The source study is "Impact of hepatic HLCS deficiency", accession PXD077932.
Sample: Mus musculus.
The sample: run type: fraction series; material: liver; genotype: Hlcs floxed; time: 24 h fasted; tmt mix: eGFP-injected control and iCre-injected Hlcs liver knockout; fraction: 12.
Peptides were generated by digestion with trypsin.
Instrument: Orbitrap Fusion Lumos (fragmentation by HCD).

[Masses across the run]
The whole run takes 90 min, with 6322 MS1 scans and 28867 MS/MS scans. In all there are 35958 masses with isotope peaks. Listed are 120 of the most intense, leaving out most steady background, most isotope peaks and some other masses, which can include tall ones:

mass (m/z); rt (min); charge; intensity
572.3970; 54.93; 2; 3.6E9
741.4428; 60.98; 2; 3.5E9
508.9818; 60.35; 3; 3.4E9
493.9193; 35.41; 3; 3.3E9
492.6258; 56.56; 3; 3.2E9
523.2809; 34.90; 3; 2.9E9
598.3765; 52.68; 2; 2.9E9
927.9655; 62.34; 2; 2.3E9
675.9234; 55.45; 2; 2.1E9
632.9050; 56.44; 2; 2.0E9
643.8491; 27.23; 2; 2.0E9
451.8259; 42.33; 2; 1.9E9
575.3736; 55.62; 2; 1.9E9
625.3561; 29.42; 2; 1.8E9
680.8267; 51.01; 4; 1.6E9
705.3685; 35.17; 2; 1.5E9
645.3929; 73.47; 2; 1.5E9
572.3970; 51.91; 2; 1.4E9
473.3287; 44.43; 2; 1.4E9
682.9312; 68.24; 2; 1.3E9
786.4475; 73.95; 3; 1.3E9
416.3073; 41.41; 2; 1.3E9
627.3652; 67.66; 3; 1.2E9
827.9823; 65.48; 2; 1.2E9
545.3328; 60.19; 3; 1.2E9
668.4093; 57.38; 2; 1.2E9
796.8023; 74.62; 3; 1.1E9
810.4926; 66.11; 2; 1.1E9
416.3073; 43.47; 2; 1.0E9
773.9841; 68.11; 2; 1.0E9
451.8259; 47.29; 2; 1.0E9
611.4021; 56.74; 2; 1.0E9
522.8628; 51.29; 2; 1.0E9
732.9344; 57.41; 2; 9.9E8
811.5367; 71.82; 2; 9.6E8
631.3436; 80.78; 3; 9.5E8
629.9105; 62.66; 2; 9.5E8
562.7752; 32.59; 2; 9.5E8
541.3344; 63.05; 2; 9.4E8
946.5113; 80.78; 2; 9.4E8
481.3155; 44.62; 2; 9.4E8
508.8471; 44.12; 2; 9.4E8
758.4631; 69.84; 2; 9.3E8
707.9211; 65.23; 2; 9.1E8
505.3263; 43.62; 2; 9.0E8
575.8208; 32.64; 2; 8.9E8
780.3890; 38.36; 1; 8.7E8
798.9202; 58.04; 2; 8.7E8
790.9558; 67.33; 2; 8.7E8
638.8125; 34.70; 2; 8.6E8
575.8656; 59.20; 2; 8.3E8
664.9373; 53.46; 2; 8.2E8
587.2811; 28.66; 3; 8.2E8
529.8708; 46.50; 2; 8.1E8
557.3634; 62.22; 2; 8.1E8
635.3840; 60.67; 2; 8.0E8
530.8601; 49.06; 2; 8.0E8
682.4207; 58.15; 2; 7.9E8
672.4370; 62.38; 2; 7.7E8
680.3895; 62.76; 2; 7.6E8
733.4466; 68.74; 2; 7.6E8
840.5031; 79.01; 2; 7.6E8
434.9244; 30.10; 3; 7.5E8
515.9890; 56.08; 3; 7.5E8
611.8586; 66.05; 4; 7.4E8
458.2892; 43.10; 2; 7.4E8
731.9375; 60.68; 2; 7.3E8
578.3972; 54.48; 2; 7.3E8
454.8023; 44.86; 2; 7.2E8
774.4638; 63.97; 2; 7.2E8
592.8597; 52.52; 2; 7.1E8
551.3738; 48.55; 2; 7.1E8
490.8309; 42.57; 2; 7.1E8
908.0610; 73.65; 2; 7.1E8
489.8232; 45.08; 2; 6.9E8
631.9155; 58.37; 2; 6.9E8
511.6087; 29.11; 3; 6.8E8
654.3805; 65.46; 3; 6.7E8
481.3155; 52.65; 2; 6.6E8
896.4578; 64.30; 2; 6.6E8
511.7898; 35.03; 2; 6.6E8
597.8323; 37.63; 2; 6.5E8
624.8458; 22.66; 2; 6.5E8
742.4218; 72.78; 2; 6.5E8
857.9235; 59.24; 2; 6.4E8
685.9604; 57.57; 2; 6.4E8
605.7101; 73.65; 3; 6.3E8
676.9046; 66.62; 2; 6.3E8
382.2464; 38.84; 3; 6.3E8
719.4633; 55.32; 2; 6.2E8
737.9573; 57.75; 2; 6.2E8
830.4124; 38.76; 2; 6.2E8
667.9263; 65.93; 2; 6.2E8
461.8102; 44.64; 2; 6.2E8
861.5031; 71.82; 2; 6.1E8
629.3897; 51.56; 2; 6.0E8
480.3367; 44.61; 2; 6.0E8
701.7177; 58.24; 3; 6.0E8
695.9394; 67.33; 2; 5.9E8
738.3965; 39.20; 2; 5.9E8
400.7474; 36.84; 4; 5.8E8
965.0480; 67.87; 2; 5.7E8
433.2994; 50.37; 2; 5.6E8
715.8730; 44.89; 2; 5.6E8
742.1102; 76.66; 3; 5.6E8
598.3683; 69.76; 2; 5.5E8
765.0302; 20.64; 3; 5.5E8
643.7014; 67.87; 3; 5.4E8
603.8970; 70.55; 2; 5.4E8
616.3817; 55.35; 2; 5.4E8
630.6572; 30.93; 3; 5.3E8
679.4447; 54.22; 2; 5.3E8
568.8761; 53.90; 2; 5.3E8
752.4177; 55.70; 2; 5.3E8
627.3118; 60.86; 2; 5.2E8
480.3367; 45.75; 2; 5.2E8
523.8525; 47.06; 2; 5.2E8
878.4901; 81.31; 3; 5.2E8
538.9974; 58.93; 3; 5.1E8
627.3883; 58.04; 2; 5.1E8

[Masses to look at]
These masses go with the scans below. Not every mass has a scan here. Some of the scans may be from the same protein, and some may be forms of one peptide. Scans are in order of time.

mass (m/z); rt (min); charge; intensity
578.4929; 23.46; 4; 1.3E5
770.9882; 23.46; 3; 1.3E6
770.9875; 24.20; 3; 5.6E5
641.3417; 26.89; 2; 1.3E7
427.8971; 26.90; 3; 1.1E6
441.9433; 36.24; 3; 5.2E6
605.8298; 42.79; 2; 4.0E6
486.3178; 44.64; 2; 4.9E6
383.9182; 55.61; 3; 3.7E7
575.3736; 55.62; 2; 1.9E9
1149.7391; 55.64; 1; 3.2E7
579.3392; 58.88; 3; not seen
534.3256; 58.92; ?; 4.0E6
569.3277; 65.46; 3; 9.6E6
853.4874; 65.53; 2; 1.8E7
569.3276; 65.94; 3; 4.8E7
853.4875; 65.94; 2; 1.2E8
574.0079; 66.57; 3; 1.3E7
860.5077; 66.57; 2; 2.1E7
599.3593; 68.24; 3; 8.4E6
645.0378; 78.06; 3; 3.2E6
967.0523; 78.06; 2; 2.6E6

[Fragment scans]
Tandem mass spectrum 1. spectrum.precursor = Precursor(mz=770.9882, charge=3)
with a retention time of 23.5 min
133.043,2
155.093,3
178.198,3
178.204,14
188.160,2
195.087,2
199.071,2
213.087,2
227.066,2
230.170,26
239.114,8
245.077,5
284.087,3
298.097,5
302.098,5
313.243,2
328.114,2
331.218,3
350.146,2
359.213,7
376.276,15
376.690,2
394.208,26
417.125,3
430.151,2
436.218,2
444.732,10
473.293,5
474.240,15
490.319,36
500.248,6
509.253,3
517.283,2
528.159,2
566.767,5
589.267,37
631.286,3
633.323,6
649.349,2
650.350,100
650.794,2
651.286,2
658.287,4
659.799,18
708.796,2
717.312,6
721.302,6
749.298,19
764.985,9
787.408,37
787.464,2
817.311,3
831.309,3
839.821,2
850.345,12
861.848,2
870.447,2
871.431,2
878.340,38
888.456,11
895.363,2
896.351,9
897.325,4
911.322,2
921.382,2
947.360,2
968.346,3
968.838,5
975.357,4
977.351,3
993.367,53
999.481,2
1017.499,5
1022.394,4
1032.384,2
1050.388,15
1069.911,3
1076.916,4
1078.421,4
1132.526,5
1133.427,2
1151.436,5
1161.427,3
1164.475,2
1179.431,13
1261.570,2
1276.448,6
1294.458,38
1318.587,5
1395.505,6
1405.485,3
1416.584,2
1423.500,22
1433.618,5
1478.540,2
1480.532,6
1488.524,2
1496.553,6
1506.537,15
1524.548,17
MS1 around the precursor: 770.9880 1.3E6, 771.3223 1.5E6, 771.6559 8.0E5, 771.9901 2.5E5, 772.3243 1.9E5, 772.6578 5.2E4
Ion assignments: {"y1": 376.276, "y2": 490.319, "y3": 650.350, "y4": 787.408, "y4^2+": 394.208, "y5": 888.456, "y5^2+": 444.732, "y6": 1017.499, "y6^2+": 509.253, "y7": 1132.526, "y7^2+": 566.767, "y8": 1261.570, "y8^2+": 631.286, "y9": 1318.587, "y9^2+": 659.799, "y10": 1433.618, "y10^2+": 717.312, "y12^2+": 861.848, "b1": 359.213, "b2": 474.240, "b3": 589.267, "b4": 749.298, "b5": 878.340, "b6": 993.367, "b7": 1050.388, "b8": 1179.431, "b9": 1294.458, "b10": 1423.500, "b11": 1524.548, "b12^2+": 831.309, "b13^2+": 911.322, "b14^2+": 968.346, "y2-NH3": 473.293, "y3-NH3": 633.323, "y5-H2O": 870.447, "y5-NH3": 871.431, "y5-NH3^2+": 436.218, "y6-H2O": 999.481, "y6-H2O^2+": 500.248, "y9-H2O^2+": 650.794, "y9-NH3^2+": 651.286, "y10-NH3": 1416.584, "y10-NH3^2+": 708.796, "b6-H2O": 975.357, "b7-H2O": 1032.384, "b8-H2O": 1161.427, "b9-H2O": 1276.448, "b10-H2O": 1405.485, "b11-H2O": 1506.537, "a1": 331.218, "a4": 721.302, "a5": 850.345, "a7": 1022.394, "a8": 1151.436, "a10": 1395.505, "a11": 1496.553, "parent-H2O^3+": 764.985, "internal EN(deam)-H2O": 227.066, "internal TH": 239.114, "internal EN(deam)": 245.077, "internal EN(deam)G-H2O": 284.087, "internal HC(cam)": 298.097, "internal EN(deam)G": 302.098, "internal N(deam)GED": 417.125, "imm. C(cam)": 133.043, "intact tag": 230.170}
Interpretation: (tmt)-EDDC(cam)EN(deam)GEDETHC(cam)NK(tmt)
Confidence in the match: 0.99

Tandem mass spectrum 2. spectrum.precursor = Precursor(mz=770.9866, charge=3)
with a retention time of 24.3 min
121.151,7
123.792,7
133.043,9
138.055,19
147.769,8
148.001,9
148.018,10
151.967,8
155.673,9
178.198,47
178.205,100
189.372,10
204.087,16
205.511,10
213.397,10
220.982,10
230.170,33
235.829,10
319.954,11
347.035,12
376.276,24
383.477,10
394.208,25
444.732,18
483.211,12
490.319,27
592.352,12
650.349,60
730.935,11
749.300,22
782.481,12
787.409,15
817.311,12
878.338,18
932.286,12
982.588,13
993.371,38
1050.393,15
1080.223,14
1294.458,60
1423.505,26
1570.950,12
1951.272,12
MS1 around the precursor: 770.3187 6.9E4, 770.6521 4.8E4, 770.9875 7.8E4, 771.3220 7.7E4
The same precursor as scan 1. The peaks in common include scan 1's b9, b10, y1, y2, y3, y4, y4^2+ and y5^2+.
Ion assignments: {"y1": 376.276, "y2": 490.319, "y3": 650.349, "y4": 787.409, "y4^2+": 394.208, "y5^2+": 444.732, "b4": 749.300, "b5": 878.338, "b6": 993.371, "b7": 1050.393, "b9": 1294.458, "b10": 1423.505, "imm. C(cam)": 133.043, "intact tag": 230.170}
Interpretation: (tmt)-EDDC(cam)EN(deam)GEDETHC(cam)NK(tmt)
Confidence in the match: 0.99

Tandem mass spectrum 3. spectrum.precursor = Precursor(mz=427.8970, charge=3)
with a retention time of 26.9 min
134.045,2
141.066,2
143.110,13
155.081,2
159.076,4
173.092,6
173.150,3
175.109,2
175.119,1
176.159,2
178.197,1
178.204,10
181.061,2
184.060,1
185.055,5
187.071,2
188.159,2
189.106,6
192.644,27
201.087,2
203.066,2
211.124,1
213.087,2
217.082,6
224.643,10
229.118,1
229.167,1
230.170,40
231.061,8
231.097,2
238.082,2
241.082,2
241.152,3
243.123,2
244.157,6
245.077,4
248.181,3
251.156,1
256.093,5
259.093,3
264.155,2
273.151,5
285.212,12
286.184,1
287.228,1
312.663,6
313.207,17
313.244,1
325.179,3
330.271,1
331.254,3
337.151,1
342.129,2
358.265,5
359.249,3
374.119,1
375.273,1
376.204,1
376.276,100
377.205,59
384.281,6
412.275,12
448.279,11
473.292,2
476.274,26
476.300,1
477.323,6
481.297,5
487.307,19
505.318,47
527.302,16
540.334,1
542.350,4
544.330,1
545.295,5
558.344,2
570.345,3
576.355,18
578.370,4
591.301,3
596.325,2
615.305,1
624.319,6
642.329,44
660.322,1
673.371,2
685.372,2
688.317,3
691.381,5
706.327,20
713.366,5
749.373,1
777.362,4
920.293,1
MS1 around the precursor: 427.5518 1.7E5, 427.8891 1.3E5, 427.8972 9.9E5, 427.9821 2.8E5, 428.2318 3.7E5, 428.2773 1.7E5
Ion assignments: {"y1": 376.276, "y2": 505.318, "y3": 576.355, "y4": 691.381, "b1": 377.205, "b2": 476.274, "b3": 591.301, "b4": 706.327, "b5": 777.362, "y1-H2O": 358.265, "y1-NH3": 359.249, "y2-H2O": 487.307, "y2-H2O^2+": 244.157, "y3-H2O": 558.344, "y4-H2O": 673.371, "b2-CH4SO": 412.275, "b3-CH4SO": 527.302, "b4-CH4SO": 642.329, "b4-H2O": 688.317, "b5-CH4SO": 713.366, "a2": 448.279, "a5": 749.373, "internal DA-CO": 159.076, "internal AE-CO": 173.092, "internal DA": 187.071, "internal AE": 201.087, "internal N(deam)D-CO": 203.066, "internal N(deam)D": 231.061, "intact tag": 230.170}
Interpretation: (tmt)-M(ox)VN(deam)DAEK(tmt)
Confidence in the match: 0.99

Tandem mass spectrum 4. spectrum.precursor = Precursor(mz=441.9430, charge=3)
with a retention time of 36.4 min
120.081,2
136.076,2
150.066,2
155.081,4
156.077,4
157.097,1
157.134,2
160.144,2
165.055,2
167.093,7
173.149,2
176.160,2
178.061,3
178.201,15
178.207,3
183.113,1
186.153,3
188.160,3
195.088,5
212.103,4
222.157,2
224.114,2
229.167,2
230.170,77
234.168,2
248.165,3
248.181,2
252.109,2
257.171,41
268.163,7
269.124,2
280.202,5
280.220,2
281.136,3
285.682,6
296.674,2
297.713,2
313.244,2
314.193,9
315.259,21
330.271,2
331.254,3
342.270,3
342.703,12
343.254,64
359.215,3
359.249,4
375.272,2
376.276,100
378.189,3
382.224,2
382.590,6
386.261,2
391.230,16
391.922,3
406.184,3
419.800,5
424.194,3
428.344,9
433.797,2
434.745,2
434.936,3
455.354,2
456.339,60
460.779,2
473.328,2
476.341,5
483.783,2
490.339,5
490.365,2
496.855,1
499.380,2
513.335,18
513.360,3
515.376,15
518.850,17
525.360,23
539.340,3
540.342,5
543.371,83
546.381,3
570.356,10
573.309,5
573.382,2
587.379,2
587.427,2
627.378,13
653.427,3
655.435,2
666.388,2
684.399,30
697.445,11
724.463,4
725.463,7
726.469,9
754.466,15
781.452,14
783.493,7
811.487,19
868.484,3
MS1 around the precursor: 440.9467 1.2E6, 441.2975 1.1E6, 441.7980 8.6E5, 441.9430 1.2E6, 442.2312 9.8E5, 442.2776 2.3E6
Ion assignments: {"y1": 376.276, "y2": 513.335, "y2^2+": 257.171, "y3": 570.356, "y3^2+": 285.682, "y4": 627.378, "y4^2+": 314.193, "y5": 684.399, "y5^2+": 342.703, "y6": 781.452, "y6^2+": 391.230, "y7": 868.484, "y7^2+": 434.745, "b1": 343.254, "b2": 456.339, "b3": 543.371, "b5": 697.445, "b6": 754.466, "b7": 811.487, "y1-NH3": 359.249, "b3-H2O": 525.360, "a1": 315.259, "a2": 428.344, "a3": 515.376, "a6": 726.469, "a7": 783.493, "internal PG": 155.081, "internal GH-CO": 167.093, "internal GH": 195.088, "internal PGG": 212.103, "internal GGH": 252.109, "internal PGGG": 269.124, "internal PGGGH": 406.184, "intact tag": 230.170}
Interpretation: (tmt)-LLSPGGGHK(tmt)
Confidence in the match: 0.99

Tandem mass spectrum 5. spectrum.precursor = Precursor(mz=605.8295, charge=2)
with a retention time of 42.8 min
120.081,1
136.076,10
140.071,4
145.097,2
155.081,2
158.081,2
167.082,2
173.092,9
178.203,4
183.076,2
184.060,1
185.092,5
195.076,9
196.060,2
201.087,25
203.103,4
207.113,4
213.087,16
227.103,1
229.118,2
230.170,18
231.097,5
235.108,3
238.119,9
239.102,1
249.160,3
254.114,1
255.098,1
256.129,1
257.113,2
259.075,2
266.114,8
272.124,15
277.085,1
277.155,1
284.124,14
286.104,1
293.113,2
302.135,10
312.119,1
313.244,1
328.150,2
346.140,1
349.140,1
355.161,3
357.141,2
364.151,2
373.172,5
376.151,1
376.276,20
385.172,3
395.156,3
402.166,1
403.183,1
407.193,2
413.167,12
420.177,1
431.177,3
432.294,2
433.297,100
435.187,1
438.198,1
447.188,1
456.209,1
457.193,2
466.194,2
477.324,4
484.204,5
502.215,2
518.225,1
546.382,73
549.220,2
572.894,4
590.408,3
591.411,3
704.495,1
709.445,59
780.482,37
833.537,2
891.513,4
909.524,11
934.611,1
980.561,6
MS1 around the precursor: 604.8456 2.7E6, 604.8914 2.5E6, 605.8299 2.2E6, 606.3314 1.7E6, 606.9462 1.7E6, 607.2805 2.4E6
Ion assignments: {"y1": 376.276, "y2": 433.297, "y3": 546.382, "y4": 709.445, "y5": 780.482, "y6": 909.524, "y7": 980.561, "b2": 231.097, "b3": 302.135, "b4": 431.177, "b5": 502.215, "y6-H2O": 891.513, "b2-H2O": 213.087, "b3-H2O": 284.124, "b4-H2O": 413.167, "b5-H2O": 484.204, "a2": 203.103, "a4": 403.183, "internal TA-CO": 145.097, "internal TA-H2O": 155.081, "internal TA": 173.092, "internal AE-H2O": 183.076, "internal AE": 201.087, "internal AY-CO": 207.113, "internal AY": 235.108, "internal YL-CO": 249.160, "internal AEA-H2O": 254.114, "internal AEA": 272.124, "internal YL": 277.155, "internal EAY-H2O": 346.140, "internal EAY": 364.151, "internal TAEA": 373.172, "internal AEAY": 435.187, "imm. Y": 136.076, "intact tag": 230.170}
Interpretation: ETAEAYLGK(tmt)
Confidence in the match: 0.99

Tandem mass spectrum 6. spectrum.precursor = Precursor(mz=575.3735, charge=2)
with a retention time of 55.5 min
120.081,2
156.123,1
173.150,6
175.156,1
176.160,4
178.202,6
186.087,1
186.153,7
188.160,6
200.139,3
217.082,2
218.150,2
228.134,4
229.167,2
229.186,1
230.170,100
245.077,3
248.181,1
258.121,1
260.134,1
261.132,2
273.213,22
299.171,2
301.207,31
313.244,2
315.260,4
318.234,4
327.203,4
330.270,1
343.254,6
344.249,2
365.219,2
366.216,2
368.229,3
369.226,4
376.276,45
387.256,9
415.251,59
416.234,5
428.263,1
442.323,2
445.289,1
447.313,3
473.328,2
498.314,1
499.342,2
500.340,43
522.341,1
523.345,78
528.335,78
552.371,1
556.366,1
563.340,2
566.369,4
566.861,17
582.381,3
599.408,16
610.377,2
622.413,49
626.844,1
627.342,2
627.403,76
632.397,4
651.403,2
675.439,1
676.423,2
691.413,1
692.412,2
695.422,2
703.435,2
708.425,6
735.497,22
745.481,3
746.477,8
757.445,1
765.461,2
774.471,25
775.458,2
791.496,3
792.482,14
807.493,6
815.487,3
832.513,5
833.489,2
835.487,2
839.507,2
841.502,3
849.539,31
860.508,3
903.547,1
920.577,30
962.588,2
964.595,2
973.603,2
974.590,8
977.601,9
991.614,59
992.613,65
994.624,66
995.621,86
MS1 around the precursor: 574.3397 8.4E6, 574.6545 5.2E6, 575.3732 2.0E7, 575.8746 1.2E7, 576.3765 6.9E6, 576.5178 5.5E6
Ion assignments: {"y1": 376.276, "y2": 447.313, "y4": 651.403, "y5": 708.425, "y6": 807.493, "b1": 343.254, "b2": 442.323, "b3": 499.342, "b4": 556.366, "b5": 703.435, "b6": 774.471, "a1": 315.260, "a5": 675.439, "a6": 746.477, "parent-H2O^2+": 566.369, "parent-NH3^2+": 566.861, "imm. F": 120.081, "intact tag": 230.170}
Interpretation: (tmt)-LVGGFAK(tmt)
Confidence in the match: 0.90

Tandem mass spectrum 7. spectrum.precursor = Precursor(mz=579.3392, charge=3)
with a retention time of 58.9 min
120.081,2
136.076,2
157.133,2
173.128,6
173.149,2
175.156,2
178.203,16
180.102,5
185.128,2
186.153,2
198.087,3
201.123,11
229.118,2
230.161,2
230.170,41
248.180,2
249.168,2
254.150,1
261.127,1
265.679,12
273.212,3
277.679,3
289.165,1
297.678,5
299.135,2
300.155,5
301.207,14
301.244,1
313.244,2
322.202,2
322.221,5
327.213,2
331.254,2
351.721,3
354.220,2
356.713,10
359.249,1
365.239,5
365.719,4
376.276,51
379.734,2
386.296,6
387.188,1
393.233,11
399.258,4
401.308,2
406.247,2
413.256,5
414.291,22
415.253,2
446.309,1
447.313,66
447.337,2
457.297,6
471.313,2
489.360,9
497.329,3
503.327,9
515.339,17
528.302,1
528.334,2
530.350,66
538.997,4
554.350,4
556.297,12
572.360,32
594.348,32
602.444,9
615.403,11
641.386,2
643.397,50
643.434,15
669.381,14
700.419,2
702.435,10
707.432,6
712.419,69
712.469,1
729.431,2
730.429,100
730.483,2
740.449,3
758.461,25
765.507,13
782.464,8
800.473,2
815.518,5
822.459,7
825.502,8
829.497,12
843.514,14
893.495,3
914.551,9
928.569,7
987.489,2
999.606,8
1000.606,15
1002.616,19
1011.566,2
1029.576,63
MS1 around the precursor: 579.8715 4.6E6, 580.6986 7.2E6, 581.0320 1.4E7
Ion assignments: {"y1": 376.276, "y2": 447.313, "y3": 594.348, "y3^2+": 297.678, "y4": 707.432, "y4^2+": 354.220, "y5": 822.459, "y6": 893.495, "b1": 301.207, "b2": 414.291, "b3": 515.339, "b4": 572.360, "b5": 643.397, "b6": 730.429, "b7": 843.514, "b8": 914.551, "b9": 1029.576, "y1-NH3": 359.249, "y3-CH4SO": 530.350, "y3-CH4SO^2+": 265.679, "y3-NH3^2+": 289.165, "y4-CH4SO": 643.434, "y4-CH4SO^2+": 322.221, "y5-CH4SO": 758.461, "y6-CH4SO": 829.497, "b3-H2O": 497.329, "b4-H2O": 554.350, "b6-H2O": 712.419, "b7-H2O": 825.502, "b9-H2O": 1011.566, "a1": 273.212, "a2": 386.296, "a5": 615.403, "a6": 702.435, "a7": 815.518, "internal LA-CO": 157.133, "internal SL-CO": 173.128, "internal LA": 185.128, "internal SL": 201.123, "internal DI": 229.118, "internal IM(ox)": 261.127, "internal LAD": 300.155, "internal SLAD": 387.188, "intact tag": 230.170}
Interpretation: (tmt)-AITGASLADIM(ox)AK(tmt)
Confidence in the match: 0.99

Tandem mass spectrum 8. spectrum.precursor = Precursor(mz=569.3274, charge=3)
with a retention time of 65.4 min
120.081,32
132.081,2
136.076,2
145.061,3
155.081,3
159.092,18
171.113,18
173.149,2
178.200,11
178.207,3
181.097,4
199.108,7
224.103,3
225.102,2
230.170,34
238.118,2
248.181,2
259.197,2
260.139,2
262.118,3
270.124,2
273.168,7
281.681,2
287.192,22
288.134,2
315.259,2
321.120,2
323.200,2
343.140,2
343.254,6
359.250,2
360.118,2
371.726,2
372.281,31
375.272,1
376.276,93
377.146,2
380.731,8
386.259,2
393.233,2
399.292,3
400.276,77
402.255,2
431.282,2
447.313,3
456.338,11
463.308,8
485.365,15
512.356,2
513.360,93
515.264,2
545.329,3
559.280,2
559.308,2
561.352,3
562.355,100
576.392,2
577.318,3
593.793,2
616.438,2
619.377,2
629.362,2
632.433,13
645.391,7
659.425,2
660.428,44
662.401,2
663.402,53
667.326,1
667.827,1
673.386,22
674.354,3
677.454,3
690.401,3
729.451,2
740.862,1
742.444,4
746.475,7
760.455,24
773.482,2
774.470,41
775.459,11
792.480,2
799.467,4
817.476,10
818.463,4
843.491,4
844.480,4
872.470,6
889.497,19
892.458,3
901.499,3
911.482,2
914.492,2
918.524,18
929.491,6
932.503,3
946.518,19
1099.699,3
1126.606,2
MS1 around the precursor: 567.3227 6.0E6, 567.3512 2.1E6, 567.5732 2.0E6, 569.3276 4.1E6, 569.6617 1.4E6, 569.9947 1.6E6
Ion assignments: {"y1": 376.276, "y2": 562.355, "y2^2+": 281.681, "y3": 663.402, "y4": 760.455, "y4^2+": 380.731, "y5": 817.476, "y6": 932.503, "b1": 287.192, "b2": 400.276, "b3": 513.360, "b4": 660.428, "b5": 774.470, "b6": 889.497, "b7": 946.518, "y1-NH3": 359.250, "y2-NH3": 545.329, "y2-NH3^2+": 273.168, "y3-H2O": 645.391, "y3-H2O^2+": 323.200, "y4-H2O": 742.444, "y4-H2O^2+": 371.726, "y5-H2O": 799.467, "y6-H2O": 914.492, "y7-NH3^2+": 515.264, "b6-NH3": 872.470, "b7-NH3": 929.491, "b9-H2O": 1126.606, "a1": 259.197, "a2": 372.281, "a3": 485.365, "a4": 632.433, "a5": 746.475, "a7": 918.524, "internal GP": 155.081, "internal PT-CO": 171.113, "internal PT-H2O": 181.097, "internal PT": 199.108, "internal TW-CO": 260.139, "internal FN": 262.118, "internal TW-H2O": 270.124, "internal TW": 288.134, "internal FNN(deam)": 377.146, "imm. F": 120.081, "imm. W": 159.092, "intact tag": 230.170}
Interpretation: (tmt)-GIIFNN(deam)GPTWK(tmt)
Confidence in the match: 0.95

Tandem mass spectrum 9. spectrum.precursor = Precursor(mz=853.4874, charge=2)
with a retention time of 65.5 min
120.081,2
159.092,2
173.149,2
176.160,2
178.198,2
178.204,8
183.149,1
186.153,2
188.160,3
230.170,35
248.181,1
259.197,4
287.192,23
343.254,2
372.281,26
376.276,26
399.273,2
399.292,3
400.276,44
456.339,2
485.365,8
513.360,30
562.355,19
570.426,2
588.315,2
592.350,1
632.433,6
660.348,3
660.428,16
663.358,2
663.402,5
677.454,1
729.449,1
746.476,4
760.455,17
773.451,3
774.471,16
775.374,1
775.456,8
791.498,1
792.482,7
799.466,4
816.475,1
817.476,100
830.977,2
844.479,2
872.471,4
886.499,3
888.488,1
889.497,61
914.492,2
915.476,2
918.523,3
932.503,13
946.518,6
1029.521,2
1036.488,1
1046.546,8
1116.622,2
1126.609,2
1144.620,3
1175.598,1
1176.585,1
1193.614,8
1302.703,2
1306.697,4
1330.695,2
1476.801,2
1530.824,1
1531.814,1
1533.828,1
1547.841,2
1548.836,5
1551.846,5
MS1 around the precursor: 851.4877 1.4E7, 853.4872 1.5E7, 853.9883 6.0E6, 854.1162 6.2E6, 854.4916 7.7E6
Same neutral mass as scan 8, at another charge and at about the same time. Recurring here: that scan's b6, b7, y1, y2, y3, y4, y5 and y6.
Ion assignments: {"y1": 376.276, "y2": 562.355, "y3": 663.402, "y4": 760.455, "y5": 817.476, "y6": 932.503, "y7": 1046.546, "y8": 1193.614, "y9": 1306.697, "b1": 287.192, "b2": 400.276, "b3": 513.360, "b4": 660.428, "b5": 774.471, "b6": 889.497, "b7": 946.518, "b9": 1144.620, "b10": 1330.695, "y5-H2O": 799.466, "y6-H2O": 914.492, "y6-NH3": 915.476, "y7-NH3": 1029.521, "y8-H2O": 1175.598, "y8-NH3": 1176.585, "b6-NH3": 872.471, "b9-H2O": 1126.609, "a1": 259.197, "a2": 372.281, "a3": 485.365, "a4": 632.433, "a5": 746.476, "a7": 918.523, "a9": 1116.622, "a10": 1302.703, "parent-H2O^2+": 844.479, "imm. F": 120.081, "imm. W": 159.092, "intact tag": 230.170}
Interpretation: (tmt)-GIIFNN(deam)GPTWK(tmt)
Confidence in the match: 0.99

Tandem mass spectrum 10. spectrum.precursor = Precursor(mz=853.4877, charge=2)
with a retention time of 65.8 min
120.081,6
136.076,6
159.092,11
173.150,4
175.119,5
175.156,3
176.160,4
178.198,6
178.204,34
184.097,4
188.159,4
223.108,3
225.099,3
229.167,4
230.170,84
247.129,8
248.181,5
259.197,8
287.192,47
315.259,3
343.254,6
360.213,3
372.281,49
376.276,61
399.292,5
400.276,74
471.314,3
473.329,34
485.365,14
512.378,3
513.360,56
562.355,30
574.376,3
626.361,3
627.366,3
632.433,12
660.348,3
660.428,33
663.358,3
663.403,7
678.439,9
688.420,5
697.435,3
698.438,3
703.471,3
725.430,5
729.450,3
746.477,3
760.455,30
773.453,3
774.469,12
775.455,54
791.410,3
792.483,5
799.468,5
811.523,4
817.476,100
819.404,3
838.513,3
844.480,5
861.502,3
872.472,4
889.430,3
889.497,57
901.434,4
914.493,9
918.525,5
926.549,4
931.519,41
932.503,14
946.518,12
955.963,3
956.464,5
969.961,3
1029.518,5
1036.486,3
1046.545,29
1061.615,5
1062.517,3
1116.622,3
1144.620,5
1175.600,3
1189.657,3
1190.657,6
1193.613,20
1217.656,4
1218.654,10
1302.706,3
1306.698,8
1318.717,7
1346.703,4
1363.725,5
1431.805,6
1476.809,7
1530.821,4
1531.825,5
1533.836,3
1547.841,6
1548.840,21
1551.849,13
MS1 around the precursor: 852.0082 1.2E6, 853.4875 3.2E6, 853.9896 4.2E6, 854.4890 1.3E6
The same neutral mass as scan 8, in a different charge state and at about the same time. Shared peaks include that scan's b6, b7, y1, y2, y3, y4, y5 and y6.
Ion assignments: {"y1": 376.276, "y2": 562.355, "y3": 663.403, "y4": 760.455, "y5": 817.476, "y6": 932.503, "y7": 1046.545, "y8": 1193.613, "y9": 1306.698, "b1": 287.192, "b2": 400.276, "b3": 513.360, "b4": 660.428, "b5": 774.469, "b6": 889.497, "b7": 946.518, "b9": 1144.620, "y5-H2O": 799.468, "y6-H2O": 914.493, "y7-NH3": 1029.518, "y8-H2O": 1175.600, "b6-NH3": 872.472, "a1": 259.197, "a2": 372.281, "a3": 485.365, "a4": 632.433, "a5": 746.477, "a6": 861.502, "a7": 918.525, "a9": 1116.622, "parent-H2O^2+": 844.480, "imm. F": 120.081, "imm. W": 159.092, "intact tag": 230.170}
Interpretation: (tmt)-GIIFNN(deam)GPTWK(tmt)
Confidence in the match: 0.80
Other possibilities: (tmt)-GIIFN(deam)NGPTWK(tmt) (prob. 0.20)
These differ only in where the modification sits.

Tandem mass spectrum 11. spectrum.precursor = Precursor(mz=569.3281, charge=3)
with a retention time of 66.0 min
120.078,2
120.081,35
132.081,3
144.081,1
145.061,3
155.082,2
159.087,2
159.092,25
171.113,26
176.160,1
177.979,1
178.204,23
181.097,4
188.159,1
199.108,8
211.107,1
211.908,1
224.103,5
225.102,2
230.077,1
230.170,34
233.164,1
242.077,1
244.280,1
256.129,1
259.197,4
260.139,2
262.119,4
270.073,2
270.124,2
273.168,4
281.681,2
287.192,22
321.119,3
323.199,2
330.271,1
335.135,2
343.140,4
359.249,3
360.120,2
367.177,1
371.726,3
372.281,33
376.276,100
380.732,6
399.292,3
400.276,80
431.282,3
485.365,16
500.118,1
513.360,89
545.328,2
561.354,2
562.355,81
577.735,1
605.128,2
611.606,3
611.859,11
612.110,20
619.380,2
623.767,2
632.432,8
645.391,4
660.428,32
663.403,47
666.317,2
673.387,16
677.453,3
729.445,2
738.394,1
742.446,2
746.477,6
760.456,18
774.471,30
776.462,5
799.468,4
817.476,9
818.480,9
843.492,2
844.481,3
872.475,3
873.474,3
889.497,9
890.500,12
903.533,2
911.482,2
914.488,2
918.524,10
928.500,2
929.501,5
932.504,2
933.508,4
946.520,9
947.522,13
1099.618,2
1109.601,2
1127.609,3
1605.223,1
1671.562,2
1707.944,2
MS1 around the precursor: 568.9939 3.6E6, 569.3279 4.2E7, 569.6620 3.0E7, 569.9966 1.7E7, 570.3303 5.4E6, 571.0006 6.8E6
Same precursor as scan 8. Shared peaks include scan 8's y1, y2, y2^2+, y3, y4, y4^2+, y5 and y6.
Ion assignments: {"y1": 376.276, "y2": 562.355, "y2^2+": 281.681, "y3": 663.403, "y4": 760.456, "y4^2+": 380.732, "y5": 817.476, "y6": 932.504, "b1": 287.192, "b2": 400.276, "b3": 513.360, "b4": 660.428, "b5": 774.471, "b6": 889.497, "b7": 946.520, "y1-NH3": 359.249, "y2-NH3": 545.328, "y2-NH3^2+": 273.168, "y3-H2O": 645.391, "y3-H2O^2+": 323.199, "y4-H2O": 742.446, "y4-H2O^2+": 371.726, "y5-H2O": 799.468, "y6-H2O": 914.488, "b6-NH3": 872.475, "b7-NH3": 929.501, "a1": 259.197, "a2": 372.281, "a3": 485.365, "a4": 632.432, "a5": 746.477, "a7": 918.524, "internal GP": 155.082, "internal PT-CO": 171.113, "internal PT-H2O": 181.097, "internal PT": 199.108, "internal NN(deam)": 230.077, "internal GPT": 256.129, "internal FN": 262.119, "imm. F": 120.081, "imm. W": 159.092, "intact tag": 230.170, "y5 isotope": 818.480, "b6-NH3 isotope": 873.474}
Interpretation: (tmt)-GIIFNN(deam)GPTWK(tmt)
Confidence in the match: 0.99

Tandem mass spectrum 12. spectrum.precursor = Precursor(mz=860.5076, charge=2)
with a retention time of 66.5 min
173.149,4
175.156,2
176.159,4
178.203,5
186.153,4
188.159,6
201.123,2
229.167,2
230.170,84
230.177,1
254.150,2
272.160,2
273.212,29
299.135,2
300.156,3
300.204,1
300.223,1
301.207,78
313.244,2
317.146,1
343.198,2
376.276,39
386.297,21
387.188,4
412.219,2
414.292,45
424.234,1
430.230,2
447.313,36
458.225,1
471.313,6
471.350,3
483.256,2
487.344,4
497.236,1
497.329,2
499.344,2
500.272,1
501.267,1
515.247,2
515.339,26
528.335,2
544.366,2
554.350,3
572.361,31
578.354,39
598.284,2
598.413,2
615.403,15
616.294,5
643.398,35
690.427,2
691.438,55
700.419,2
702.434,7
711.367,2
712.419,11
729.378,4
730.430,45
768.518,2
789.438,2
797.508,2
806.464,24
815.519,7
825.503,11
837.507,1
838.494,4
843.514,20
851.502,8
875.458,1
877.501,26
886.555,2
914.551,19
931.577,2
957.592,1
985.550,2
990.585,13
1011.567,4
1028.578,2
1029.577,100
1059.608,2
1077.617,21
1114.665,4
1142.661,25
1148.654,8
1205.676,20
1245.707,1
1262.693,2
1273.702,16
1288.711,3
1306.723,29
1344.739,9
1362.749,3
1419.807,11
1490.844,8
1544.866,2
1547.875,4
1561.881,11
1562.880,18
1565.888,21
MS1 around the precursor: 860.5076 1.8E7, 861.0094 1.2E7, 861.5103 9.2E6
Compared with scan 7, the neutral mass is about 16.00 Da lighter. The peaks in common include that scan's b4, b5, b6, b7, b8, b9, y1 and y2. Moved by the same mass: scan 7's y3 to 578.354, y4 to 691.438, y5 to 806.464, y6 to 877.501.
Ion assignments: {"y1": 376.276, "y2": 447.313, "y3": 578.354, "y4": 691.438, "y5": 806.464, "y6": 877.501, "y7": 990.585, "y8": 1077.617, "y9": 1148.654, "y10": 1205.676, "y11": 1306.723, "y12": 1419.807, "b1": 301.207, "b2": 414.292, "b3": 515.339, "b4": 572.361, "b5": 643.398, "b6": 730.430, "b7": 843.514, "b8": 914.551, "b9": 1029.577, "b10": 1142.661, "b11": 1273.702, "b12": 1344.739, "y5-NH3": 789.438, "y8-H2O": 1059.608, "y11-H2O": 1288.711, "b3-H2O": 497.329, "b4-H2O": 554.350, "b6-H2O": 712.419, "b7-H2O": 825.503, "b9-H2O": 1011.567, "a1": 273.212, "a2": 386.297, "a3": 487.344, "a4": 544.366, "a5": 615.403, "a6": 702.434, "a7": 815.519, "a8": 886.555, "a10": 1114.665, "a11": 1245.707, "parent-H2O^2+": 851.502, "internal SL": 201.123, "internal ITG-H2O": 254.150, "internal ITG": 272.160, "internal LAD": 300.156, "internal TGAS": 317.146, "internal ITGA": 343.198, "internal SLAD": 387.188, "intact tag": 230.170}
Interpretation: (tmt)-AITGASLADIMAK(tmt)
Confidence in the match: 0.99

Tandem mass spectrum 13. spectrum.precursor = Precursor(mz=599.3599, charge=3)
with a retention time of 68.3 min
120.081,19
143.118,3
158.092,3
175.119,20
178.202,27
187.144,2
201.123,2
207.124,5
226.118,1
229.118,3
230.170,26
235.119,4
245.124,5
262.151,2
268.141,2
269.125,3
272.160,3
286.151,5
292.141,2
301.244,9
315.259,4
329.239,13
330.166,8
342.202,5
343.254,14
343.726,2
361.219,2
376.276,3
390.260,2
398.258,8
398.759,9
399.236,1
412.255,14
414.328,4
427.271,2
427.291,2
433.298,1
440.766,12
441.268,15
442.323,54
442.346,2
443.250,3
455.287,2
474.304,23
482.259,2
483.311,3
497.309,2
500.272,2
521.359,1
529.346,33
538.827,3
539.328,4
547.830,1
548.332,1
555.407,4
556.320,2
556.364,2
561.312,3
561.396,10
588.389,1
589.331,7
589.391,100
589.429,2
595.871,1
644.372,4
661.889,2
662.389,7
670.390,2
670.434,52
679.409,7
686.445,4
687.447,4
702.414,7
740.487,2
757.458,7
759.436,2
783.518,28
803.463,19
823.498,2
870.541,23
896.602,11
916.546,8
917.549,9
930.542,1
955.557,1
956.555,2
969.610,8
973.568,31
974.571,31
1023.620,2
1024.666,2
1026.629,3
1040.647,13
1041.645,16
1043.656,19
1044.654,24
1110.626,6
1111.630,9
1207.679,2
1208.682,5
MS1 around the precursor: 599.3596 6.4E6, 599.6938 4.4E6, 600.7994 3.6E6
Ion assignments: {"y1": 175.119, "y2": 262.151, "y3": 361.219, "y4": 474.304, "y5": 589.331, "y6": 702.414, "y7": 803.463, "y8": 916.546, "y9": 973.568, "y10": 1110.626, "y11": 1207.679, "b1": 343.254, "b2": 442.323, "b3": 589.391, "b4": 686.445, "b5": 823.498, "b5^2+": 412.255, "b6^2+": 440.766, "b7^2+": 497.309, "b8^2+": 547.830, "b10^2+": 661.889, "y1-NH3": 158.092, "y2-NH3": 245.124, "y9-H2O": 955.557, "b8-H2O^2+": 538.827, "a1": 315.259, "a2": 414.328, "a3": 561.396, "internal LD-CO": 201.123, "internal PH-CO": 207.124, "internal LD": 229.118, "internal PH": 235.119, "internal GIT": 272.160, "internal PHG": 292.141, "internal TLD": 330.166, "internal LDL": 342.202, "internal LDLV": 441.268, "internal ITLD": 443.250, "imm. F": 120.081, "intact tag": 230.170, "b8-H2O^2+ isotope": 539.328, "b8^2+ isotope": 548.332, "y9 isotope": 974.571}
Interpretation: (tmt)-IVFPHGITLDLVSR
Confidence in the match: 0.99

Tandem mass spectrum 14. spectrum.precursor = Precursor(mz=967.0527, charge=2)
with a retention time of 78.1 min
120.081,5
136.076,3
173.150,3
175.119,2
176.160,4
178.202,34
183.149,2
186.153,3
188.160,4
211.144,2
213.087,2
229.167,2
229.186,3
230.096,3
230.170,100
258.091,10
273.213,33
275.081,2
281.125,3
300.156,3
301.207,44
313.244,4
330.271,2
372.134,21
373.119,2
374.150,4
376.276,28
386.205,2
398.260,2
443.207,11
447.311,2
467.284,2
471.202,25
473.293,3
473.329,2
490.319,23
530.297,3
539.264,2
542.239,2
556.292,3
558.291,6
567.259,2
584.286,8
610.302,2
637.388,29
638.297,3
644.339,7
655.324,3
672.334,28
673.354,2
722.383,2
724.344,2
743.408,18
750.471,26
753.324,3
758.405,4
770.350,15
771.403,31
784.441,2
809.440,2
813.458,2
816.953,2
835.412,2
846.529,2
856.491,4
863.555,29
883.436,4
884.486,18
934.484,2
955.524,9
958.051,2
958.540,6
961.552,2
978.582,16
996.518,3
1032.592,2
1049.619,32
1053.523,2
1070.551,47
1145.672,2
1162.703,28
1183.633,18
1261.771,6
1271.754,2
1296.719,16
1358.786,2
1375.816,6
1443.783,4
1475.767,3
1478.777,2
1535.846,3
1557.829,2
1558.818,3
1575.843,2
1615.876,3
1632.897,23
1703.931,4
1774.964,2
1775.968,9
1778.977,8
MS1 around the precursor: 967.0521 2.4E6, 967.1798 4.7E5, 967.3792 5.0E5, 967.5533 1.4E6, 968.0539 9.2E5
Ion assignments: {"y1": 376.276, "y2": 490.319, "y3": 637.388, "y4": 750.471, "y5": 863.555, "y6": 978.582, "y7": 1049.619, "y8": 1162.703, "y9": 1261.771, "y10": 1375.816, "y11": 1535.846, "y12": 1632.897, "y12^2+": 816.953, "b1": 301.207, "b2": 398.260, "b3": 558.291, "b4": 672.334, "b5": 771.403, "b6": 884.486, "b7": 955.524, "b8": 1070.551, "b9": 1183.633, "b10": 1296.719, "b11": 1443.783, "b12": 1557.829, "y2-NH3": 473.293, "y5-NH3": 846.529, "y6-NH3": 961.552, "y7-NH3": 1032.592, "y8-NH3": 1145.672, "y10-NH3": 1358.786, "y12-NH3": 1615.876, "b8-NH3": 1053.523, "a1": 273.213, "a3": 530.297, "a4": 644.339, "a5": 743.408, "a6": 856.491, "parent-H2O^2+": 958.051, "parent-NH3^2+": 958.540, "internal PC(cam)-CO": 230.096, "internal PC(cam)": 258.091, "internal C(cam)N": 275.081, "internal IAD": 300.156, "internal PC(cam)N": 372.134, "internal C(cam)NV": 374.150, "internal PC(cam)NV": 471.202, "internal PC(cam)NVI": 584.286, "internal PC(cam)NVIA": 655.324, "imm. F": 120.081, "intact tag": 230.170}
Interpretation: (tmt)-APC(cam)NVIADILFNK(tmt)
Confidence in the match: 0.99

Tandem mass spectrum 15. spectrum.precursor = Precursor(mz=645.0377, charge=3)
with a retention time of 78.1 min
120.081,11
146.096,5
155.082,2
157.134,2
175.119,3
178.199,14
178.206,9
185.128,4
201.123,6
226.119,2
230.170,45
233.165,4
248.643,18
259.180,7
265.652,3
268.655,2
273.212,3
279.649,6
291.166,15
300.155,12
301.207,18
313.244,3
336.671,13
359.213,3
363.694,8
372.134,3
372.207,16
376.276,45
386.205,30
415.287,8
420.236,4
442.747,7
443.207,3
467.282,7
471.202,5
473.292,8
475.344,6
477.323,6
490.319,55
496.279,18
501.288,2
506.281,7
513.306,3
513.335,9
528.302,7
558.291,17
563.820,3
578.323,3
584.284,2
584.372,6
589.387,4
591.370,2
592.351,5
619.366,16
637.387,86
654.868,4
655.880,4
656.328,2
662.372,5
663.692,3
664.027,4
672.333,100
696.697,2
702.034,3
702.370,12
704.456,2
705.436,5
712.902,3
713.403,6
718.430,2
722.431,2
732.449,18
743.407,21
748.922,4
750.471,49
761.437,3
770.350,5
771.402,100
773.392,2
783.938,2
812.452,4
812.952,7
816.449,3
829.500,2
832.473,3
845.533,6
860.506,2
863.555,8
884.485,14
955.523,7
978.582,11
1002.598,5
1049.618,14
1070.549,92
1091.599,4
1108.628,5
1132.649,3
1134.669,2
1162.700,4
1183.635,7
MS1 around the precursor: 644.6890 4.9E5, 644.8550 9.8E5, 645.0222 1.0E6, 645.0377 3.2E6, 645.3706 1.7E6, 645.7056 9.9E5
Same neutral mass as scan 14, at another charge and at about the same time. The peaks in common include scan 14's y1, y2, y3, y4, y5, y6, y7 and y8.
Ion assignments: {"y1": 376.276, "y2": 490.319, "y3": 637.387, "y4": 750.471, "y5": 863.555, "y6": 978.582, "y7": 1049.618, "y8": 1162.700, "b1": 301.207, "b3": 558.291, "b4": 672.333, "b5": 771.402, "b6": 884.485, "b7": 955.523, "b8": 1070.549, "b9": 1183.635, "y2-NH3": 473.292, "a1": 273.212, "a5": 743.407, "internal IA-CO": 157.134, "internal IA": 185.128, "internal IAD": 300.155, "internal PC(cam)N": 372.134, "internal PC(cam)NV": 471.202, "internal PC(cam)NVI": 584.284, "imm. F": 120.081, "intact tag": 230.170}
Interpretation: (tmt)-APC(cam)NVIADILFNK(tmt)
Confidence in the match: 0.99

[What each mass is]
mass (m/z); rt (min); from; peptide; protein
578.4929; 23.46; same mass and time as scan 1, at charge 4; (tmt)-EDDC(cam)EN(deam)GEDETHC(cam)NK(tmt); Lrp1
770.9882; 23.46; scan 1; (tmt)-EDDC(cam)EN(deam)GEDETHC(cam)NK(tmt); Lrp1
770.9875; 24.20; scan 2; (tmt)-EDDC(cam)EN(deam)GEDETHC(cam)NK(tmt); Lrp1
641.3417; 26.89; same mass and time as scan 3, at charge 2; (tmt)-M(ox)VN(deam)DAEK(tmt); Hspa5
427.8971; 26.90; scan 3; (tmt)-M(ox)VN(deam)DAEK(tmt); Hspa5
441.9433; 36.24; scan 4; (tmt)-LLSPGGGHK(tmt); Lrp1
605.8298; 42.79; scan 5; ETAEAYLGK(tmt); Hspa5
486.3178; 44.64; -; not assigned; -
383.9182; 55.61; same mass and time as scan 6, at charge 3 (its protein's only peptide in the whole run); (tmt)-LVGGFAK(tmt); Pggt1b (rests on one peptide)
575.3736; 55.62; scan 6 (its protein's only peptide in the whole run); (tmt)-LVGGFAK(tmt); Pggt1b (rests on one peptide)
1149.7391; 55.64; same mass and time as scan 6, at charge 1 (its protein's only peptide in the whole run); (tmt)-LVGGFAK(tmt); Pggt1b (rests on one peptide)
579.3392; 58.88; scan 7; (tmt)-AITGASLADIM(ox)AK(tmt); Rpl24
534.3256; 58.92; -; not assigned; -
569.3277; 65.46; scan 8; (tmt)-GIIFNN(deam)GPTWK(tmt); Cyp2e1
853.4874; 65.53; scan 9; (tmt)-GIIFNN(deam)GPTWK(tmt); Cyp2e1
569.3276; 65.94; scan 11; (tmt)-GIIFNN(deam)GPTWK(tmt); Cyp2e1
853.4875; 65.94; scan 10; (tmt)-GIIFNN(deam)GPTWK(tmt) (site uncertain); Cyp2e1
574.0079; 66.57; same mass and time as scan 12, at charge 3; (tmt)-AITGASLADIMAK(tmt); Rpl24
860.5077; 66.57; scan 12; (tmt)-AITGASLADIMAK(tmt); Rpl24
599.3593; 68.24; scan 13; (tmt)-IVFPHGITLDLVSR; Lrp1
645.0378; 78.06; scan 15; (tmt)-APC(cam)NVIADILFNK(tmt); Cyp2e1
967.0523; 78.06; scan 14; (tmt)-APC(cam)NVIADILFNK(tmt); Cyp2e1

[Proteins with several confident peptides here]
- Scans 1, 2, 4 and 13: 3 peptides of Prolow-density lipoprotein receptor-related protein 1 (Lrp1, Q91ZX7). These scans cover residues 367-380, 2719-2733 and 3307-3315 of its 4545 residues.
- Scans 3 and 5: 2 peptides of Endoplasmic reticulum chaperone BiP (Hspa5, P20029). These scans cover residues 156-164 and 542-548 of its 655 residues.
- Scans 8, 9, 10, 11, 14 and 15: 2 peptides of Cytochrome P450 2E1 (Cyp2e1, Q05421). These scans cover residues 113-123 and 175-187 of its 493 residues.